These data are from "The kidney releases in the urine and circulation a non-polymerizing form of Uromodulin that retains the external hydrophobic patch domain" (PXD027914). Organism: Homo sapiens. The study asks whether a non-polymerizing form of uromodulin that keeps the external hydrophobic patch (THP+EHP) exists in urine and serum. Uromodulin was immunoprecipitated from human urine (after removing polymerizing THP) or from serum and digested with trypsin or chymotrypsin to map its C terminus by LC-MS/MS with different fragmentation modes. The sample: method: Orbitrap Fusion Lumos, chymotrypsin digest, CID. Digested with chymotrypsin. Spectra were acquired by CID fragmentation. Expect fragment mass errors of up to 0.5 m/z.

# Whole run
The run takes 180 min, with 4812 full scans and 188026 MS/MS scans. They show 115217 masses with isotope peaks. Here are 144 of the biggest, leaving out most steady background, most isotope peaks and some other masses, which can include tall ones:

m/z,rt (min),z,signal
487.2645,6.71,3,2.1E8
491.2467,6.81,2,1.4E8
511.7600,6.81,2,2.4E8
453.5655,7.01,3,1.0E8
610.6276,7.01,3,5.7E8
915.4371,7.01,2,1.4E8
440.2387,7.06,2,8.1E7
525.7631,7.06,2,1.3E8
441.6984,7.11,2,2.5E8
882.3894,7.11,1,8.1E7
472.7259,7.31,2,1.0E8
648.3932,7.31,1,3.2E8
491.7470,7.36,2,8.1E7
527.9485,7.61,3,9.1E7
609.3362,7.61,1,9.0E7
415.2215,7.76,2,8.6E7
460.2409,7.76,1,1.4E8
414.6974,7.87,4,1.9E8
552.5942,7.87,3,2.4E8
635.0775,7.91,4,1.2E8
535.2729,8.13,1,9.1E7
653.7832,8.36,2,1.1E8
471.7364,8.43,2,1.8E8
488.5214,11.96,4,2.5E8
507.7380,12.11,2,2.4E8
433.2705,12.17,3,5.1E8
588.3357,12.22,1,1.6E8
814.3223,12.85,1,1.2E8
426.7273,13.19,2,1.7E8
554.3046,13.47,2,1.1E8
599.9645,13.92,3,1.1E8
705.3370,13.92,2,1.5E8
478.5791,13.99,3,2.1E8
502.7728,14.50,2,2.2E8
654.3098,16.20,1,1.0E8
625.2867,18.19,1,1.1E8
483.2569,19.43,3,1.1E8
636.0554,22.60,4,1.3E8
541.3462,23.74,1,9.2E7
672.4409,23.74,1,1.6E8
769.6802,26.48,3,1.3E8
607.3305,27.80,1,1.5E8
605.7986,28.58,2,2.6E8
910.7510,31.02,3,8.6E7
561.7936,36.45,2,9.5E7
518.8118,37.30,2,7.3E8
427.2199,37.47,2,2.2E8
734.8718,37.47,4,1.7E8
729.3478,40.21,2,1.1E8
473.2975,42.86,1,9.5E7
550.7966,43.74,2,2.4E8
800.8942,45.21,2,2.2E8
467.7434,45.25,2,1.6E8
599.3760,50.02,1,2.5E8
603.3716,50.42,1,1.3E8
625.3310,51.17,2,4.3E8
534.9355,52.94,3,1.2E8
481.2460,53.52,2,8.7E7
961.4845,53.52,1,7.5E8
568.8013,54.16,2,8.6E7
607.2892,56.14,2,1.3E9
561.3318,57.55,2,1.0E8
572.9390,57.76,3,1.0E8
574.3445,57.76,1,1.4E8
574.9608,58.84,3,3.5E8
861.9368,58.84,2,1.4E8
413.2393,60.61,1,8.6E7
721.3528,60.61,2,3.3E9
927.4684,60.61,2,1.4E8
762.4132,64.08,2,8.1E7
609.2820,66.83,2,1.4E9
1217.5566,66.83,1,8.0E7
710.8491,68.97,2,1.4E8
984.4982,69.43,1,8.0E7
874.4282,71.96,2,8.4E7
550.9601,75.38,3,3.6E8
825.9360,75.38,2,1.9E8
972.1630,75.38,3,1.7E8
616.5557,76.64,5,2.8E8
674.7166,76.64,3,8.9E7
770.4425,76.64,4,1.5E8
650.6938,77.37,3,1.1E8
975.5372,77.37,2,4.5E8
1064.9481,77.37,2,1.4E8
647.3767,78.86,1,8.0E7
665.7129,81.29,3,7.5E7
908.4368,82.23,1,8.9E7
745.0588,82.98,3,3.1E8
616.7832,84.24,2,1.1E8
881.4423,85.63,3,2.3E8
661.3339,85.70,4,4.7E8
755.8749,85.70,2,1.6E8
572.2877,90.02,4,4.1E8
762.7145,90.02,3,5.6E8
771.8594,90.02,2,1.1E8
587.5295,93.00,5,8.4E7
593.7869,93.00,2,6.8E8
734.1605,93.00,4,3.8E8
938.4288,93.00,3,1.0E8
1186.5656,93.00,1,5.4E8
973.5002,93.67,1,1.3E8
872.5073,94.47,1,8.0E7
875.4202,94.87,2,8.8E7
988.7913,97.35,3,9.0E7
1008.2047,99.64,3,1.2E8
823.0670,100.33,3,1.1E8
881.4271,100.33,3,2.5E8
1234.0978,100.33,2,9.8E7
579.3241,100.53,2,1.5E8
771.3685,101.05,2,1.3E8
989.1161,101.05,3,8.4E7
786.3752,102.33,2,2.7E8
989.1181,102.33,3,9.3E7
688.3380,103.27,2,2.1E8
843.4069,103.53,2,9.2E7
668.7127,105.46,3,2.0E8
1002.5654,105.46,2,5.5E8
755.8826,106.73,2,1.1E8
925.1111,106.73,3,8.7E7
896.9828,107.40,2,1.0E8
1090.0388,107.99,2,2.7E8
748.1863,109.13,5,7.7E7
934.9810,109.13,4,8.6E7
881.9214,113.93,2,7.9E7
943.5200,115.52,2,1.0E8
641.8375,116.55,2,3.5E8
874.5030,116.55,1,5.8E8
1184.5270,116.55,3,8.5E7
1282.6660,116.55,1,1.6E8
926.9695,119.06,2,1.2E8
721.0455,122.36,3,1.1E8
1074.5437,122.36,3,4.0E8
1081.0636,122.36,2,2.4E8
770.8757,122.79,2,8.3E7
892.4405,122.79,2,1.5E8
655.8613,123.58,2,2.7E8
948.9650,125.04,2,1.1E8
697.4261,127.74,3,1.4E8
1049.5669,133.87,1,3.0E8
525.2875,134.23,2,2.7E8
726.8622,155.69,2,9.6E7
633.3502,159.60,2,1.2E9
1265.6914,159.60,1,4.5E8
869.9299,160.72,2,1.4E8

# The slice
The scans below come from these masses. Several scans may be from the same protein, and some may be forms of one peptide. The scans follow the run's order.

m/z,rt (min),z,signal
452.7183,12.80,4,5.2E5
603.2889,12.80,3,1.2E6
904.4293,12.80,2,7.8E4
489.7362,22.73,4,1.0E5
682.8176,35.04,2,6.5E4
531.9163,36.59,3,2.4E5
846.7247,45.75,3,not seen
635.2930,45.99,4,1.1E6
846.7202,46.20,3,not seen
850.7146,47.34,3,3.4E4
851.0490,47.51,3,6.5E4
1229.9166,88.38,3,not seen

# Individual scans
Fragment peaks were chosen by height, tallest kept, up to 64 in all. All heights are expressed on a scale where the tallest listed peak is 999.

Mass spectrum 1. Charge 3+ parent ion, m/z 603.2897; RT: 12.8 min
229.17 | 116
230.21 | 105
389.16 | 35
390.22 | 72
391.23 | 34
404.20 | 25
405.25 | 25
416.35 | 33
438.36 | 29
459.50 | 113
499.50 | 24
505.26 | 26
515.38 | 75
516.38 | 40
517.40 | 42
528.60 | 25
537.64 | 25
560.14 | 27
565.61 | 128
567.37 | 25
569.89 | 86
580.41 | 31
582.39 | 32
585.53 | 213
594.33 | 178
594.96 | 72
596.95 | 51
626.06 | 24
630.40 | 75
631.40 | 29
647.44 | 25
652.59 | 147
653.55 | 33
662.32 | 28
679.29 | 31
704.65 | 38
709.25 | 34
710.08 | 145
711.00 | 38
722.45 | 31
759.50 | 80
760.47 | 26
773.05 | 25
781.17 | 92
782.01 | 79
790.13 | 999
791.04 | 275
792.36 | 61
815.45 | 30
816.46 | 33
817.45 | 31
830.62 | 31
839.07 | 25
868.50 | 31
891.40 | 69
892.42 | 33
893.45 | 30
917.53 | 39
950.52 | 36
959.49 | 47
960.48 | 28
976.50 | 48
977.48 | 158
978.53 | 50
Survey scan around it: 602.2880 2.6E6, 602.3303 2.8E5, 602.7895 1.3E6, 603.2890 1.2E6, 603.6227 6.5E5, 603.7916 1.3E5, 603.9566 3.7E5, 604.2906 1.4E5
Matched peaks: y3 = 416.35, y4 = 515.38, y5 = 630.40, y6 = 759.50, y8 = 917.53, y8++ = 459.50, y10++ = 565.61, y12++ = 652.59, y13++ = 710.08, y14++ = 790.13, y15+++ = 569.89, b3 = 390.22, b4 = 505.26, b6 = 679.29, b8 = 891.40, y14-H2O++ = 781.17, b6-NH3 = 662.32, y5 M+1 = 631.40, y6 M+1 = 760.47, b8 M+1 = 892.42
Candidate: TKC[Carbamidomethyl]DSSPDSAEDVRKL
Confidence in the match: 0.99
Source protein: Alpha-2-HS-glycoprotein (AHSG, P12763, Bos taurus), a common contaminant

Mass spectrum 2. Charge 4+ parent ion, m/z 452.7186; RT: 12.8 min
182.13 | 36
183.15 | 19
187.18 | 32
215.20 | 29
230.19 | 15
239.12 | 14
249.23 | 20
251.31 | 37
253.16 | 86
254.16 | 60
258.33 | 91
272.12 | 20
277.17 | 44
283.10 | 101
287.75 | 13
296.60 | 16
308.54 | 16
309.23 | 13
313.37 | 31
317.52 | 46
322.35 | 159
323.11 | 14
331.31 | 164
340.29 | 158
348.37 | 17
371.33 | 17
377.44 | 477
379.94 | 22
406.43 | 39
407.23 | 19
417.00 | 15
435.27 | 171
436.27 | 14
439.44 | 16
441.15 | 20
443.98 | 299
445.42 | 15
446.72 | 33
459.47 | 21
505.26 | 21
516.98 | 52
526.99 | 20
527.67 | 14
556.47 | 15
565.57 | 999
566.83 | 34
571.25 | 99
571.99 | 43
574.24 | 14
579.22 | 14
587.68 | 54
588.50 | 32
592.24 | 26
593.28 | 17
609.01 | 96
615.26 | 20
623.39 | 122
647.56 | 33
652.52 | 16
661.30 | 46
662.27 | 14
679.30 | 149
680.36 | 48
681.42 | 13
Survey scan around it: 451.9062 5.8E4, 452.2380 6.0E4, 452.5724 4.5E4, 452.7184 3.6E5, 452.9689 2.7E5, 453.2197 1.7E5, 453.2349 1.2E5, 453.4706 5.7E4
Same neutral mass as scan 1, at another charge and at about the same time. Shared peaks include that scan's b4, b6, y8++ and y10++.
Matched peaks: y4++ = 258.33, y8++ = 459.47, y10++ = 565.57, y10+++ = 377.44, y11++ = 609.01, y12+++ = 435.27, b4 = 505.26, b4++ = 253.16, b5 = 592.24, b6 = 679.30, b6++ = 340.29, b6-H2O = 661.30, b6-H2O M+1 = 662.27, b6 M+1 = 680.36
Candidate: TKC[Carbamidomethyl]DSSPDSAEDVRKL
Confidence in the match: 0.99
Source protein: Alpha-2-HS-glycoprotein (AHSG, P12763, Bos taurus), a common contaminant

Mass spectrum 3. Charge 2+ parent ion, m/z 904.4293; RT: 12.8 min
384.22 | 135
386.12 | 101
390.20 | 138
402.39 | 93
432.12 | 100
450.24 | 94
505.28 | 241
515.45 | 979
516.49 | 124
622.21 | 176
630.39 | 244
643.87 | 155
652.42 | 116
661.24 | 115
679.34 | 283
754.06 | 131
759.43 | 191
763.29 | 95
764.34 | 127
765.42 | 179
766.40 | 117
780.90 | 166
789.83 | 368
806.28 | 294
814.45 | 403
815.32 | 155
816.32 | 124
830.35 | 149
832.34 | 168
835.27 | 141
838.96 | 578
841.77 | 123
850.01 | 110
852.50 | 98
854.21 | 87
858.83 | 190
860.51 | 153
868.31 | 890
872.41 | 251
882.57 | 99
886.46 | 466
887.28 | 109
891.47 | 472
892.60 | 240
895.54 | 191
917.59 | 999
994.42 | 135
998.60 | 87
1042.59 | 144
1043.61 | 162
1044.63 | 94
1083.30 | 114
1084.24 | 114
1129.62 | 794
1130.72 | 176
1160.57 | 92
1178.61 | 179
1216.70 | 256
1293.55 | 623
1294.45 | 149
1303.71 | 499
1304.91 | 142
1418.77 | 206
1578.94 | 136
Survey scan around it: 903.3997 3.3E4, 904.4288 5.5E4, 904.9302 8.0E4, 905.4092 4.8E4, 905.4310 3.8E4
The same neutral mass as scan 1, at another charge and at about the same time. The peaks in common include that scan's b4, b6, b8, y4, y5, y8, y12++ and y14++.
Matched peaks: y4 = 515.45, y5 = 630.39, y8 = 917.59, y10 = 1129.62, y11 = 1216.70, y12 = 1303.71, y12++ = 652.42, y13 = 1418.77, y14++ = 789.83, y15++ = 854.21, b3 = 390.20, b4 = 505.28, b6 = 679.34, b8 = 891.47, b11 = 1178.61, b12 = 1293.55, b15++ = 838.96, b6-H2O = 661.24, b11-H2O = 1160.57, y6 or b7-NH3 = 759.43, prec-H2O++ = 895.54, y4 M+1 = 516.49, b8 M+1 = 892.60, y10 M+1 = 1130.72, b12 M+1 = 1294.45, y12 M+1 = 1304.91
Candidate: TKC[Carbamidomethyl]DSSPDSAEDVRKL
Confidence in the match: 0.99
Source protein: Alpha-2-HS-glycoprotein (AHSG, P12763, Bos taurus), a common contaminant

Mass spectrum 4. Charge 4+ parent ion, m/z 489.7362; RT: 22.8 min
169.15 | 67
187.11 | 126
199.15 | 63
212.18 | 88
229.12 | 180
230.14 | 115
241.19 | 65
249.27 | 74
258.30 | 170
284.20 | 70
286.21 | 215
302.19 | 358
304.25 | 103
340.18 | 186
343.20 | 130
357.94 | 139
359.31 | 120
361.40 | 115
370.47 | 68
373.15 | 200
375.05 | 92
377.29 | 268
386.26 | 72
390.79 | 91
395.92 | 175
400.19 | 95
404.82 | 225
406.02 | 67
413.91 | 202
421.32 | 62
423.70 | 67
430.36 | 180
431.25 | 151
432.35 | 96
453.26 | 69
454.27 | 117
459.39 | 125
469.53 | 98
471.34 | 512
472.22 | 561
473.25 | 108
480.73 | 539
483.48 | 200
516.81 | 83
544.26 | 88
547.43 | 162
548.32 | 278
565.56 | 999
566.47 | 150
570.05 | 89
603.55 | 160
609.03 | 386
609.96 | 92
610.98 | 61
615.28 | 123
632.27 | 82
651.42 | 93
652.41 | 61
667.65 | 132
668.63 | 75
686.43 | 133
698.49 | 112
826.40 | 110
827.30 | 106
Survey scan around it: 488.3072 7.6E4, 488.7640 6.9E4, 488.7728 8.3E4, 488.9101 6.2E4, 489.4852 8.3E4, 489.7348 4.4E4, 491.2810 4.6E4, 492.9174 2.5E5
Matched peaks: y4++ = 258.30, y8++ = 459.39, y9++ = 516.81, y10++ = 565.56, y11++ = 609.03, b2 = 249.27, b3 = 377.29, b7 = 826.40, b7++ = 413.91, b8-H2O++ = 453.26
Candidate: FTKC[Carbamidomethyl]DSSPDSAEDVRKL at M+1
Confidence in the match: 0.99
Source protein: Alpha-2-HS-glycoprotein (AHSG, P12763, Bos taurus), a common contaminant

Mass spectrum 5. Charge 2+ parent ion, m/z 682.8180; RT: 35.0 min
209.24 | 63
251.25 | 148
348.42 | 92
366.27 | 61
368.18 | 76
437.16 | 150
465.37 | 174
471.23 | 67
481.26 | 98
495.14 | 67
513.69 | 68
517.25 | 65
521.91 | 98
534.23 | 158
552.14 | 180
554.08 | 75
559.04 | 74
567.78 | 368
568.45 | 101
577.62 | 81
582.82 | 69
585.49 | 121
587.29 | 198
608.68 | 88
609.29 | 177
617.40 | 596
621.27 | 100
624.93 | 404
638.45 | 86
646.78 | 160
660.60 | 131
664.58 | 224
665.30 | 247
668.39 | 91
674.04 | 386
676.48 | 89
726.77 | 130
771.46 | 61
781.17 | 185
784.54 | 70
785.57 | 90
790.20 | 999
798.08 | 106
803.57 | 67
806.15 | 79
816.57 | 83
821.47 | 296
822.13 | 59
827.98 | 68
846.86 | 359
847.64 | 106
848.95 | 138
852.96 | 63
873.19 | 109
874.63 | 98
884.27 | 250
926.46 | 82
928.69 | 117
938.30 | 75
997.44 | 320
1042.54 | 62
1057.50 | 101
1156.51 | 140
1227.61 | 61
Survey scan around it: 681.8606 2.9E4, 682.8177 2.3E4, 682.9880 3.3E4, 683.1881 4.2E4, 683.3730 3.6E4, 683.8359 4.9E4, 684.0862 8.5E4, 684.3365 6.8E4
Matched peaks: y3 = 368.18, y4 = 481.26, y9 = 1057.50, y10 = 1156.51, y11 = 1227.61, b2 = 209.24, b4 = 437.16, b6 = 609.29, b8 = 884.27, b9 = 997.44, b10++ = 567.78, b11++ = 617.40, prec-H2O++ = 674.04
Candidate: HAVEGDC[Carbamidomethyl]DIHVL
Confidence in the match: 0.99
Source protein: Alpha-2-HS-glycoprotein (AHSG, P12763, Bos taurus), a common contaminant

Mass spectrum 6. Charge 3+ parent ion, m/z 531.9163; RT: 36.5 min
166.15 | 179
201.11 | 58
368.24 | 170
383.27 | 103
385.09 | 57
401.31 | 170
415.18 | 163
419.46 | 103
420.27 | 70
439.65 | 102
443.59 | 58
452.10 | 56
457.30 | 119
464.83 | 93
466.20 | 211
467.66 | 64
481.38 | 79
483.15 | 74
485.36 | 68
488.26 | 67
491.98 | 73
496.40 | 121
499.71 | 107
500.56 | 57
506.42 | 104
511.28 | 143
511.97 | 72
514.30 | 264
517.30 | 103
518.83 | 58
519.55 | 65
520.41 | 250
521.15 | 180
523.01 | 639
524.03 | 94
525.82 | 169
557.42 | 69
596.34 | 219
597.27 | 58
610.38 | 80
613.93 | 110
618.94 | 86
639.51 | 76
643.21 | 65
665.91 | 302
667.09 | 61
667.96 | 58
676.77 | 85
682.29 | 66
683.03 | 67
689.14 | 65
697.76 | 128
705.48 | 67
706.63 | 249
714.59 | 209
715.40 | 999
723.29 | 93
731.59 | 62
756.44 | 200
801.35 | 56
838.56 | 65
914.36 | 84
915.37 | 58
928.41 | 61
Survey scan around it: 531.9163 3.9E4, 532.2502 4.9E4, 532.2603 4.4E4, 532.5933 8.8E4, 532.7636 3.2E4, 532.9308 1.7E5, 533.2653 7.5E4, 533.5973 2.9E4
Relative to scan 5, this peptide measures about 229.11 Da heavier. Shared peaks include scan 5's y3 and y4. Shifted by that mass, divided by the ion's charge: scan 5's b6 to 838.56 (b8 here), b10++ to 682.29 (b12++ here).
Matched peaks: y3 = 368.24, y4 = 481.38, y5 = 596.34, y6 = 756.44, y8 = 928.41, y8++ = 464.83, b7 = 723.29, b8 = 838.56, b9++ = 499.71, b10++ = 557.42, b11++ = 613.93, b12++ = 682.29, y9-H2O++ or b5-NH3 = 520.41, y5 M+1 = 597.27
Candidate: TQHAVEGDC[Carbamidomethyl]DIHVL
Confidence in the match: 0.99
Source protein: Alpha-2-HS-glycoprotein (AHSG, P12763, Bos taurus), a common contaminant

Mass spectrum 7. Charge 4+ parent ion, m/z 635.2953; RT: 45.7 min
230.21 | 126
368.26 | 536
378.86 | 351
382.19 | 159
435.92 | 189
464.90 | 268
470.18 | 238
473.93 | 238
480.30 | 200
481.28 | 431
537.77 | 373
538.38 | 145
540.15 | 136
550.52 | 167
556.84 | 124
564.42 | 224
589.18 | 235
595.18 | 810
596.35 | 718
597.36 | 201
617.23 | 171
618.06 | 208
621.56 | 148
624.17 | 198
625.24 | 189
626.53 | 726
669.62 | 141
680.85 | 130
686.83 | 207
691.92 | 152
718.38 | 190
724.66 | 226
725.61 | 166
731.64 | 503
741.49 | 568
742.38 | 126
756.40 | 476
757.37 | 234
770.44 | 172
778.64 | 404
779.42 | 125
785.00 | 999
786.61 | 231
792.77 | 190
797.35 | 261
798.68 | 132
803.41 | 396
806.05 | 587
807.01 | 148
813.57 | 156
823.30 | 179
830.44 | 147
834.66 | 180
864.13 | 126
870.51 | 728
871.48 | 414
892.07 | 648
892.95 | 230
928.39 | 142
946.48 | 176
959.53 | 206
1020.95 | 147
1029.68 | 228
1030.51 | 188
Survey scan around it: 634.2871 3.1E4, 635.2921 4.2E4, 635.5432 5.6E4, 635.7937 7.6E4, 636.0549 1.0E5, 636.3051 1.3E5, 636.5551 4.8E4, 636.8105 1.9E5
Matched peaks: y3 = 368.26, y4 = 481.28, y5 = 596.35, y6 = 756.40, y6++ = 378.86, y8++ = 464.90, y19+++ = 731.64, y20+++ = 785.00, b12++ = 691.92, b13++ = 741.49, b14++ = 806.05, b14+++ = 537.77, b15++ = 834.66, b16++ = 892.07, b16+++ = 595.18, b18++ = 1029.68, b21+++ = 803.41, y8 or b8-NH3 = 928.39, y5 M+1 = 597.36, y6 M+1 = 757.37
Candidate: AN[Deamidated]C[Carbamidomethyl]SVRQQTQHAVEGDC[Carbamidomethyl]DIHVL
Confidence in the match: 0.45
Alternative assignments: ANC[Carbamidomethyl]SVRQ[Deamidated]QTQHAVEGDC[Carbamidomethyl]DIHVL (prob. 0.20); ANC[Carbamidomethyl]SVRQQ[Deamidated]TQHAVEGDC[Carbamidomethyl]DIHVL (prob. 0.20)
Source protein: Alpha-2-HS-glycoprotein (AHSG, P12763, Bos taurus), a common contaminant

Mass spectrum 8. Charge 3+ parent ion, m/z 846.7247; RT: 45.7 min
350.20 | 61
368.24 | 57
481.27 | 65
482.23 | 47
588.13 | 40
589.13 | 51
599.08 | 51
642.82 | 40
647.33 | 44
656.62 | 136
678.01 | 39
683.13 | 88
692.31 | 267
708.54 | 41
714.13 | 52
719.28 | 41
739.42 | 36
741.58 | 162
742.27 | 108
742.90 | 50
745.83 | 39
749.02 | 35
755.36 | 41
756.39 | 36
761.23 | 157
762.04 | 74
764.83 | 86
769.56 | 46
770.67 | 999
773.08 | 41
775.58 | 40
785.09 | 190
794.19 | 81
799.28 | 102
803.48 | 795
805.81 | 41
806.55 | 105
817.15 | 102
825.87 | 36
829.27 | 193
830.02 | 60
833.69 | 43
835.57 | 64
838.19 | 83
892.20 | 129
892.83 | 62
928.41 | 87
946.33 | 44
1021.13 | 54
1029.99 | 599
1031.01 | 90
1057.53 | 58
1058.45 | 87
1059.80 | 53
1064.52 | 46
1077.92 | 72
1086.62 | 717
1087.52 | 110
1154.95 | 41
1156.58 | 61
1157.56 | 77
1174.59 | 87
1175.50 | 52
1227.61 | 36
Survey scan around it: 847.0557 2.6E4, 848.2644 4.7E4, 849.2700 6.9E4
Matched peaks: y3 = 368.24, y4 = 481.27, y8 = 928.41, y9 = 1057.53, y11 = 1227.61, y20+++ = 785.09, b10 = 1174.59, b11++ = 656.62, b12++ = 692.31, b13++ = 741.58, b16++ = 892.20, b21+++ = 803.48, y3-H2O = 350.20, b7-H2O = 799.28, b10-NH3 = 1157.56, y12++ or b12-H2O++ = 683.13, b7 or y21-H2O+++ = 817.15, b10 M+1 = 1175.50
Candidate: AN[Deamidated]C[Carbamidomethyl]SVRQQTQHAVEGDC[Carbamidomethyl]DIHVL
Confidence in the match: 0.40
Alternative assignments: ANC[Carbamidomethyl]SVRQ[Deamidated]QTQHAVEGDC[Carbamidomethyl]DIHVL (prob. 0.20); ANC[Carbamidomethyl]SVRQQTQ[Deamidated]HAVEGDC[Carbamidomethyl]DIHVL (prob. 0.15); ANC[Carbamidomethyl]SVRQQ[Deamidated]TQHAVEGDC[Carbamidomethyl]DIHVL (prob. 0.10)
Source protein: Alpha-2-HS-glycoprotein (AHSG, P12763, Bos taurus), a common contaminant

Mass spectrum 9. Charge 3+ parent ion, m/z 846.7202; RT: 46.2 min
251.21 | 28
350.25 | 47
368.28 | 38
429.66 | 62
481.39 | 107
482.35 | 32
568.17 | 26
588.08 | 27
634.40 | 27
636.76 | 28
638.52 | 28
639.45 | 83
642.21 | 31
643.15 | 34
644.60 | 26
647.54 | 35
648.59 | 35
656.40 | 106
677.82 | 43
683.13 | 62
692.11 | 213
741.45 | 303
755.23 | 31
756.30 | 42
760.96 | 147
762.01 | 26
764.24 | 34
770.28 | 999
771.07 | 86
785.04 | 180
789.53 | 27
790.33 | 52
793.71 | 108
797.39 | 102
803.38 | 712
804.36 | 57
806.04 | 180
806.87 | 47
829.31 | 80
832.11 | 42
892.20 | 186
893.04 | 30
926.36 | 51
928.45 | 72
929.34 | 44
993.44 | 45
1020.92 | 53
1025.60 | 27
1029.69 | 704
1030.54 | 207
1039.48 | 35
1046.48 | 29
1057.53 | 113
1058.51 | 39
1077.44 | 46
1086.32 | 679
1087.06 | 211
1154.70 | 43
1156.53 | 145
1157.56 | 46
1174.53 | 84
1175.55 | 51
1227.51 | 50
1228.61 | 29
Matched peaks: y3 = 368.28, y4 = 481.39, y6 = 756.30, y9 = 1057.53, y10 = 1156.53, y11 = 1227.51, y20+++ = 785.04, b9 = 1046.48, b10 = 1174.53, b11++ = 656.40, b12++ = 692.11, b13++ = 741.45, b14++ = 806.04, b16++ = 892.20, b18++ = 1029.69, b19++ = 1086.32, b20++ = 1154.70, b20+++ = 770.28, b21+++ = 803.38, y3-H2O = 350.25, y9-H2O = 1039.48, y4 M+1 = 482.35, y9 M+1 = 1058.51, b10 M+1 = 1175.55, y11 M+1 = 1228.61
Candidate: AN[Deamidated]C[Carbamidomethyl]SVRQQTQHAVEGDC[Carbamidomethyl]DIHVL
Confidence in the match: 0.45
Alternative assignments: ANC[Carbamidomethyl]SVRQQ[Deamidated]TQHAVEGDC[Carbamidomethyl]DIHVL (prob. 0.25); ANC[Carbamidomethyl]SVRQ[Deamidated]QTQHAVEGDC[Carbamidomethyl]DIHVL (prob. 0.25)
Source protein: Alpha-2-HS-glycoprotein (AHSG, P12763, Bos taurus), a common contaminant

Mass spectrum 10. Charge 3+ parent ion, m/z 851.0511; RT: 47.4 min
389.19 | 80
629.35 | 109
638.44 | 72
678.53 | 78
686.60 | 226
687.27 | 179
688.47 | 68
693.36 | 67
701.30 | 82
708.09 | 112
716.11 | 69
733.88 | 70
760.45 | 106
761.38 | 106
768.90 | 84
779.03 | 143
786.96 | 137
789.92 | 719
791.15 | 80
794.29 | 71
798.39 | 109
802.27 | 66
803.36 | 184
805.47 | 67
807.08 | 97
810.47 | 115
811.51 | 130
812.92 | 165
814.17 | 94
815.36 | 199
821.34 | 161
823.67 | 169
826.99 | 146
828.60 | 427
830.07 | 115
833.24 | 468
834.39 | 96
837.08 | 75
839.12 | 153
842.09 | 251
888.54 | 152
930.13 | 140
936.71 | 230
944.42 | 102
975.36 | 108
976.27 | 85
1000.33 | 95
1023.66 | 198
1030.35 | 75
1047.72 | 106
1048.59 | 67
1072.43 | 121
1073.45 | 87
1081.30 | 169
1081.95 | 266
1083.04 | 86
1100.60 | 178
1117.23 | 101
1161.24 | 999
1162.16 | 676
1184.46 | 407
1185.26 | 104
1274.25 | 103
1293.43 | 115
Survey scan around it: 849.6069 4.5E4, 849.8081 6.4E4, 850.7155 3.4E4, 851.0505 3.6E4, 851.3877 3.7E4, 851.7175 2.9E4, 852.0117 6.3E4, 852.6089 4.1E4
Matched peaks: y3 = 389.19, y10++ = 629.35, y11++ = 687.27, y13++ = 786.96, y16++ = 936.71, y18++ = 1023.66, y20++ = 1161.24, b12 = 1293.43, b15++ = 839.12, b17++ = 975.36, b19++ = 1081.95, b12-H2O++ = 638.44
Candidate: TKC[Carbamidomethyl]DSSPDSAEDVRKLC[Carbamidomethyl]PDC[Carbamidomethyl]PL at M+1
Confidence in the match: 0.99
Source protein: Alpha-2-HS-glycoprotein (AHSG, P12763, Bos taurus), a common contaminant

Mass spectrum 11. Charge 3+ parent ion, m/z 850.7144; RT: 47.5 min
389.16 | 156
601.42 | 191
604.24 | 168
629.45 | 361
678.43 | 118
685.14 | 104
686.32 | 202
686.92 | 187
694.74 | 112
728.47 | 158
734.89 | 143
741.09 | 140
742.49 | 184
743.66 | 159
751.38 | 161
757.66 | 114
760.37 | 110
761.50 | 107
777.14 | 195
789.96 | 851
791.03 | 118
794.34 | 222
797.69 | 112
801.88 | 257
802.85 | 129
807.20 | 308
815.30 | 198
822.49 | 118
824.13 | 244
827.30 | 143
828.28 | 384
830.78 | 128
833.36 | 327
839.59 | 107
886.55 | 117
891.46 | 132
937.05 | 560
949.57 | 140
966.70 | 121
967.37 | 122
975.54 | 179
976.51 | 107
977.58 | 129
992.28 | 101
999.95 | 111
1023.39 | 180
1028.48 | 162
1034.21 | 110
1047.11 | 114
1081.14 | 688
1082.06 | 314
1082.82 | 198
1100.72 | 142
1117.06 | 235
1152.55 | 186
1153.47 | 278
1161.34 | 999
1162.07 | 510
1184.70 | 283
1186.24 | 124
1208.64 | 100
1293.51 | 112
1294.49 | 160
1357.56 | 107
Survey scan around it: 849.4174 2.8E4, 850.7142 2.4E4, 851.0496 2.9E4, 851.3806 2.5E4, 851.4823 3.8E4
Against scan 1, this peptide measures about 742.27 Da heavier. The peaks in common include scan 1's b8. Shifted by that mass, divided by the ion's charge: that scan's y12++ to 1023.39 (y18++ here), y13++ to 1081.14 (y19++ here).
Matched peaks: y3 = 389.16, y5 = 601.42, y10++ = 629.45, y11++ = 686.92, y12++ = 751.38, y18++ = 1023.39, y19++ = 1081.14, b8 = 891.46, b12 = 1293.51, b17++ = 975.54, b21+++ = 807.20, b16-H2O++ = 886.55, y20++ or b20++ = 1161.34
Candidate: TKC[Carbamidomethyl]DSSPDSAEDVRKLC[Carbamidomethyl]PDC[Carbamidomethyl]PL
Confidence in the match: 0.90
Source protein: Alpha-2-HS-glycoprotein (AHSG, P12763, Bos taurus), a common contaminant

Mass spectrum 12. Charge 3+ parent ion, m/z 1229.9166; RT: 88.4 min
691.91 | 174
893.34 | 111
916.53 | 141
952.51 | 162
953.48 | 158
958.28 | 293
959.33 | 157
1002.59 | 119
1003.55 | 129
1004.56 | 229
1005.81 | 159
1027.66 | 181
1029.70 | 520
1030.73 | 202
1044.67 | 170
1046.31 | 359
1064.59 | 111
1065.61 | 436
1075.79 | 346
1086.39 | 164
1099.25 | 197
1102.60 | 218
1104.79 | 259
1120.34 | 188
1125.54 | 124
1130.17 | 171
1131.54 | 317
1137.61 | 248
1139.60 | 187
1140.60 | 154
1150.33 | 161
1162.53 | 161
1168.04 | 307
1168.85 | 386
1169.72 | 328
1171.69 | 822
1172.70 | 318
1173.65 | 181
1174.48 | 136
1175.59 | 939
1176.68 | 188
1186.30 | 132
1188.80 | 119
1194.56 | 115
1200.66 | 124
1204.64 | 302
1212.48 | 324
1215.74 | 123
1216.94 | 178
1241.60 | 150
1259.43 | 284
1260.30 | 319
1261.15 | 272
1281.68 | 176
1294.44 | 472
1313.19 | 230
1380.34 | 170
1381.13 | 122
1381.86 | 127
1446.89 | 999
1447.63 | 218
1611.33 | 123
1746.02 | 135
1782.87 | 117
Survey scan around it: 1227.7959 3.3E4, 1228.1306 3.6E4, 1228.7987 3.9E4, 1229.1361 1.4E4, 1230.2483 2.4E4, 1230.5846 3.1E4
Matched peaks: y10 = 1168.85, y11 = 1281.68, y15 = 1746.02, y30+++ = 1168.04, b9 = 1046.31, b12++ = 691.91, b16 = 1782.87, b18++ = 1029.70, b19++ = 1086.39, b22++ = 1260.30, y10 M+1 = 1169.72
Candidate: AN[Deamidated]C[Carbamidomethyl]SVRQQTQHAVEGDC[Carbamidomethyl]DIHVLKQDGQFSVLF
Confidence in the match: 0.30
Alternative assignments: ANC[Carbamidomethyl]SVRQQTQ[Deamidated]HAVEGDC[Carbamidomethyl]DIHVLKQDGQFSVLF (prob. 0.20); ANC[Carbamidomethyl]SVRQ[Deamidated]QTQHAVEGDC[Carbamidomethyl]DIHVLKQDGQFSVLF (prob. 0.15); ANC[Carbamidomethyl]SVRQQ[Deamidated]TQHAVEGDC[Carbamidomethyl]DIHVLKQDGQFSVLF (prob. 0.15)
Source protein: Alpha-2-HS-glycoprotein (AHSG, P12763, Bos taurus), a common contaminant

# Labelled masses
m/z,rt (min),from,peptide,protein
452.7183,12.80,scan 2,TKC[Carbamidomethyl]DSSPDSAEDVRKL,"AHSG of Bos taurus, a contaminant"
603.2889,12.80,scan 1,TKC[Carbamidomethyl]DSSPDSAEDVRKL,"AHSG of Bos taurus, a contaminant"
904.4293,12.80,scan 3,TKC[Carbamidomethyl]DSSPDSAEDVRKL,"AHSG of Bos taurus, a contaminant"
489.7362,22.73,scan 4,FTKC[Carbamidomethyl]DSSPDSAEDVRKL at M+1,"AHSG of Bos taurus, a contaminant"
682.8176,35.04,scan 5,HAVEGDC[Carbamidomethyl]DIHVL,"AHSG of Bos taurus, a contaminant"
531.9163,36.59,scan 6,TQHAVEGDC[Carbamidomethyl]DIHVL,"AHSG of Bos taurus, a contaminant"
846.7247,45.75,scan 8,AN[Deamidated]C[Carbamidomethyl]SVRQQTQHAVEGDC[Carbamidomethyl]DIHVL (site uncertain),"AHSG of Bos taurus, a contaminant"
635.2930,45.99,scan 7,AN[Deamidated]C[Carbamidomethyl]SVRQQTQHAVEGDC[Carbamidomethyl]DIHVL (site uncertain),"AHSG of Bos taurus, a contaminant"
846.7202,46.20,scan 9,AN[Deamidated]C[Carbamidomethyl]SVRQQTQHAVEGDC[Carbamidomethyl]DIHVL (site uncertain),"AHSG of Bos taurus, a contaminant"
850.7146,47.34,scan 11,TKC[Carbamidomethyl]DSSPDSAEDVRKLC[Carbamidomethyl]PDC[Carbamidomethyl]PL,"AHSG of Bos taurus, a contaminant"
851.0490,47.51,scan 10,TKC[Carbamidomethyl]DSSPDSAEDVRKLC[Carbamidomethyl]PDC[Carbamidomethyl]PL at M+1,"AHSG of Bos taurus, a contaminant"
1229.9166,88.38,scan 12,AN[Deamidated]C[Carbamidomethyl]SVRQQTQHAVEGDC[Carbamidomethyl]DIHVLKQDGQFSVLF (site uncertain),"AHSG of Bos taurus, a contaminant"

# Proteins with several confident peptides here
- Scans 1, 2, 3, 4, 5, 6, 7, 8, 9, 10, 11 and 12: 7 peptides of Alpha-2-HS-glycoprotein (AHSG, P12763, Bos taurus), a common contaminant. These scans cover residues 98-151 of its 359 residues.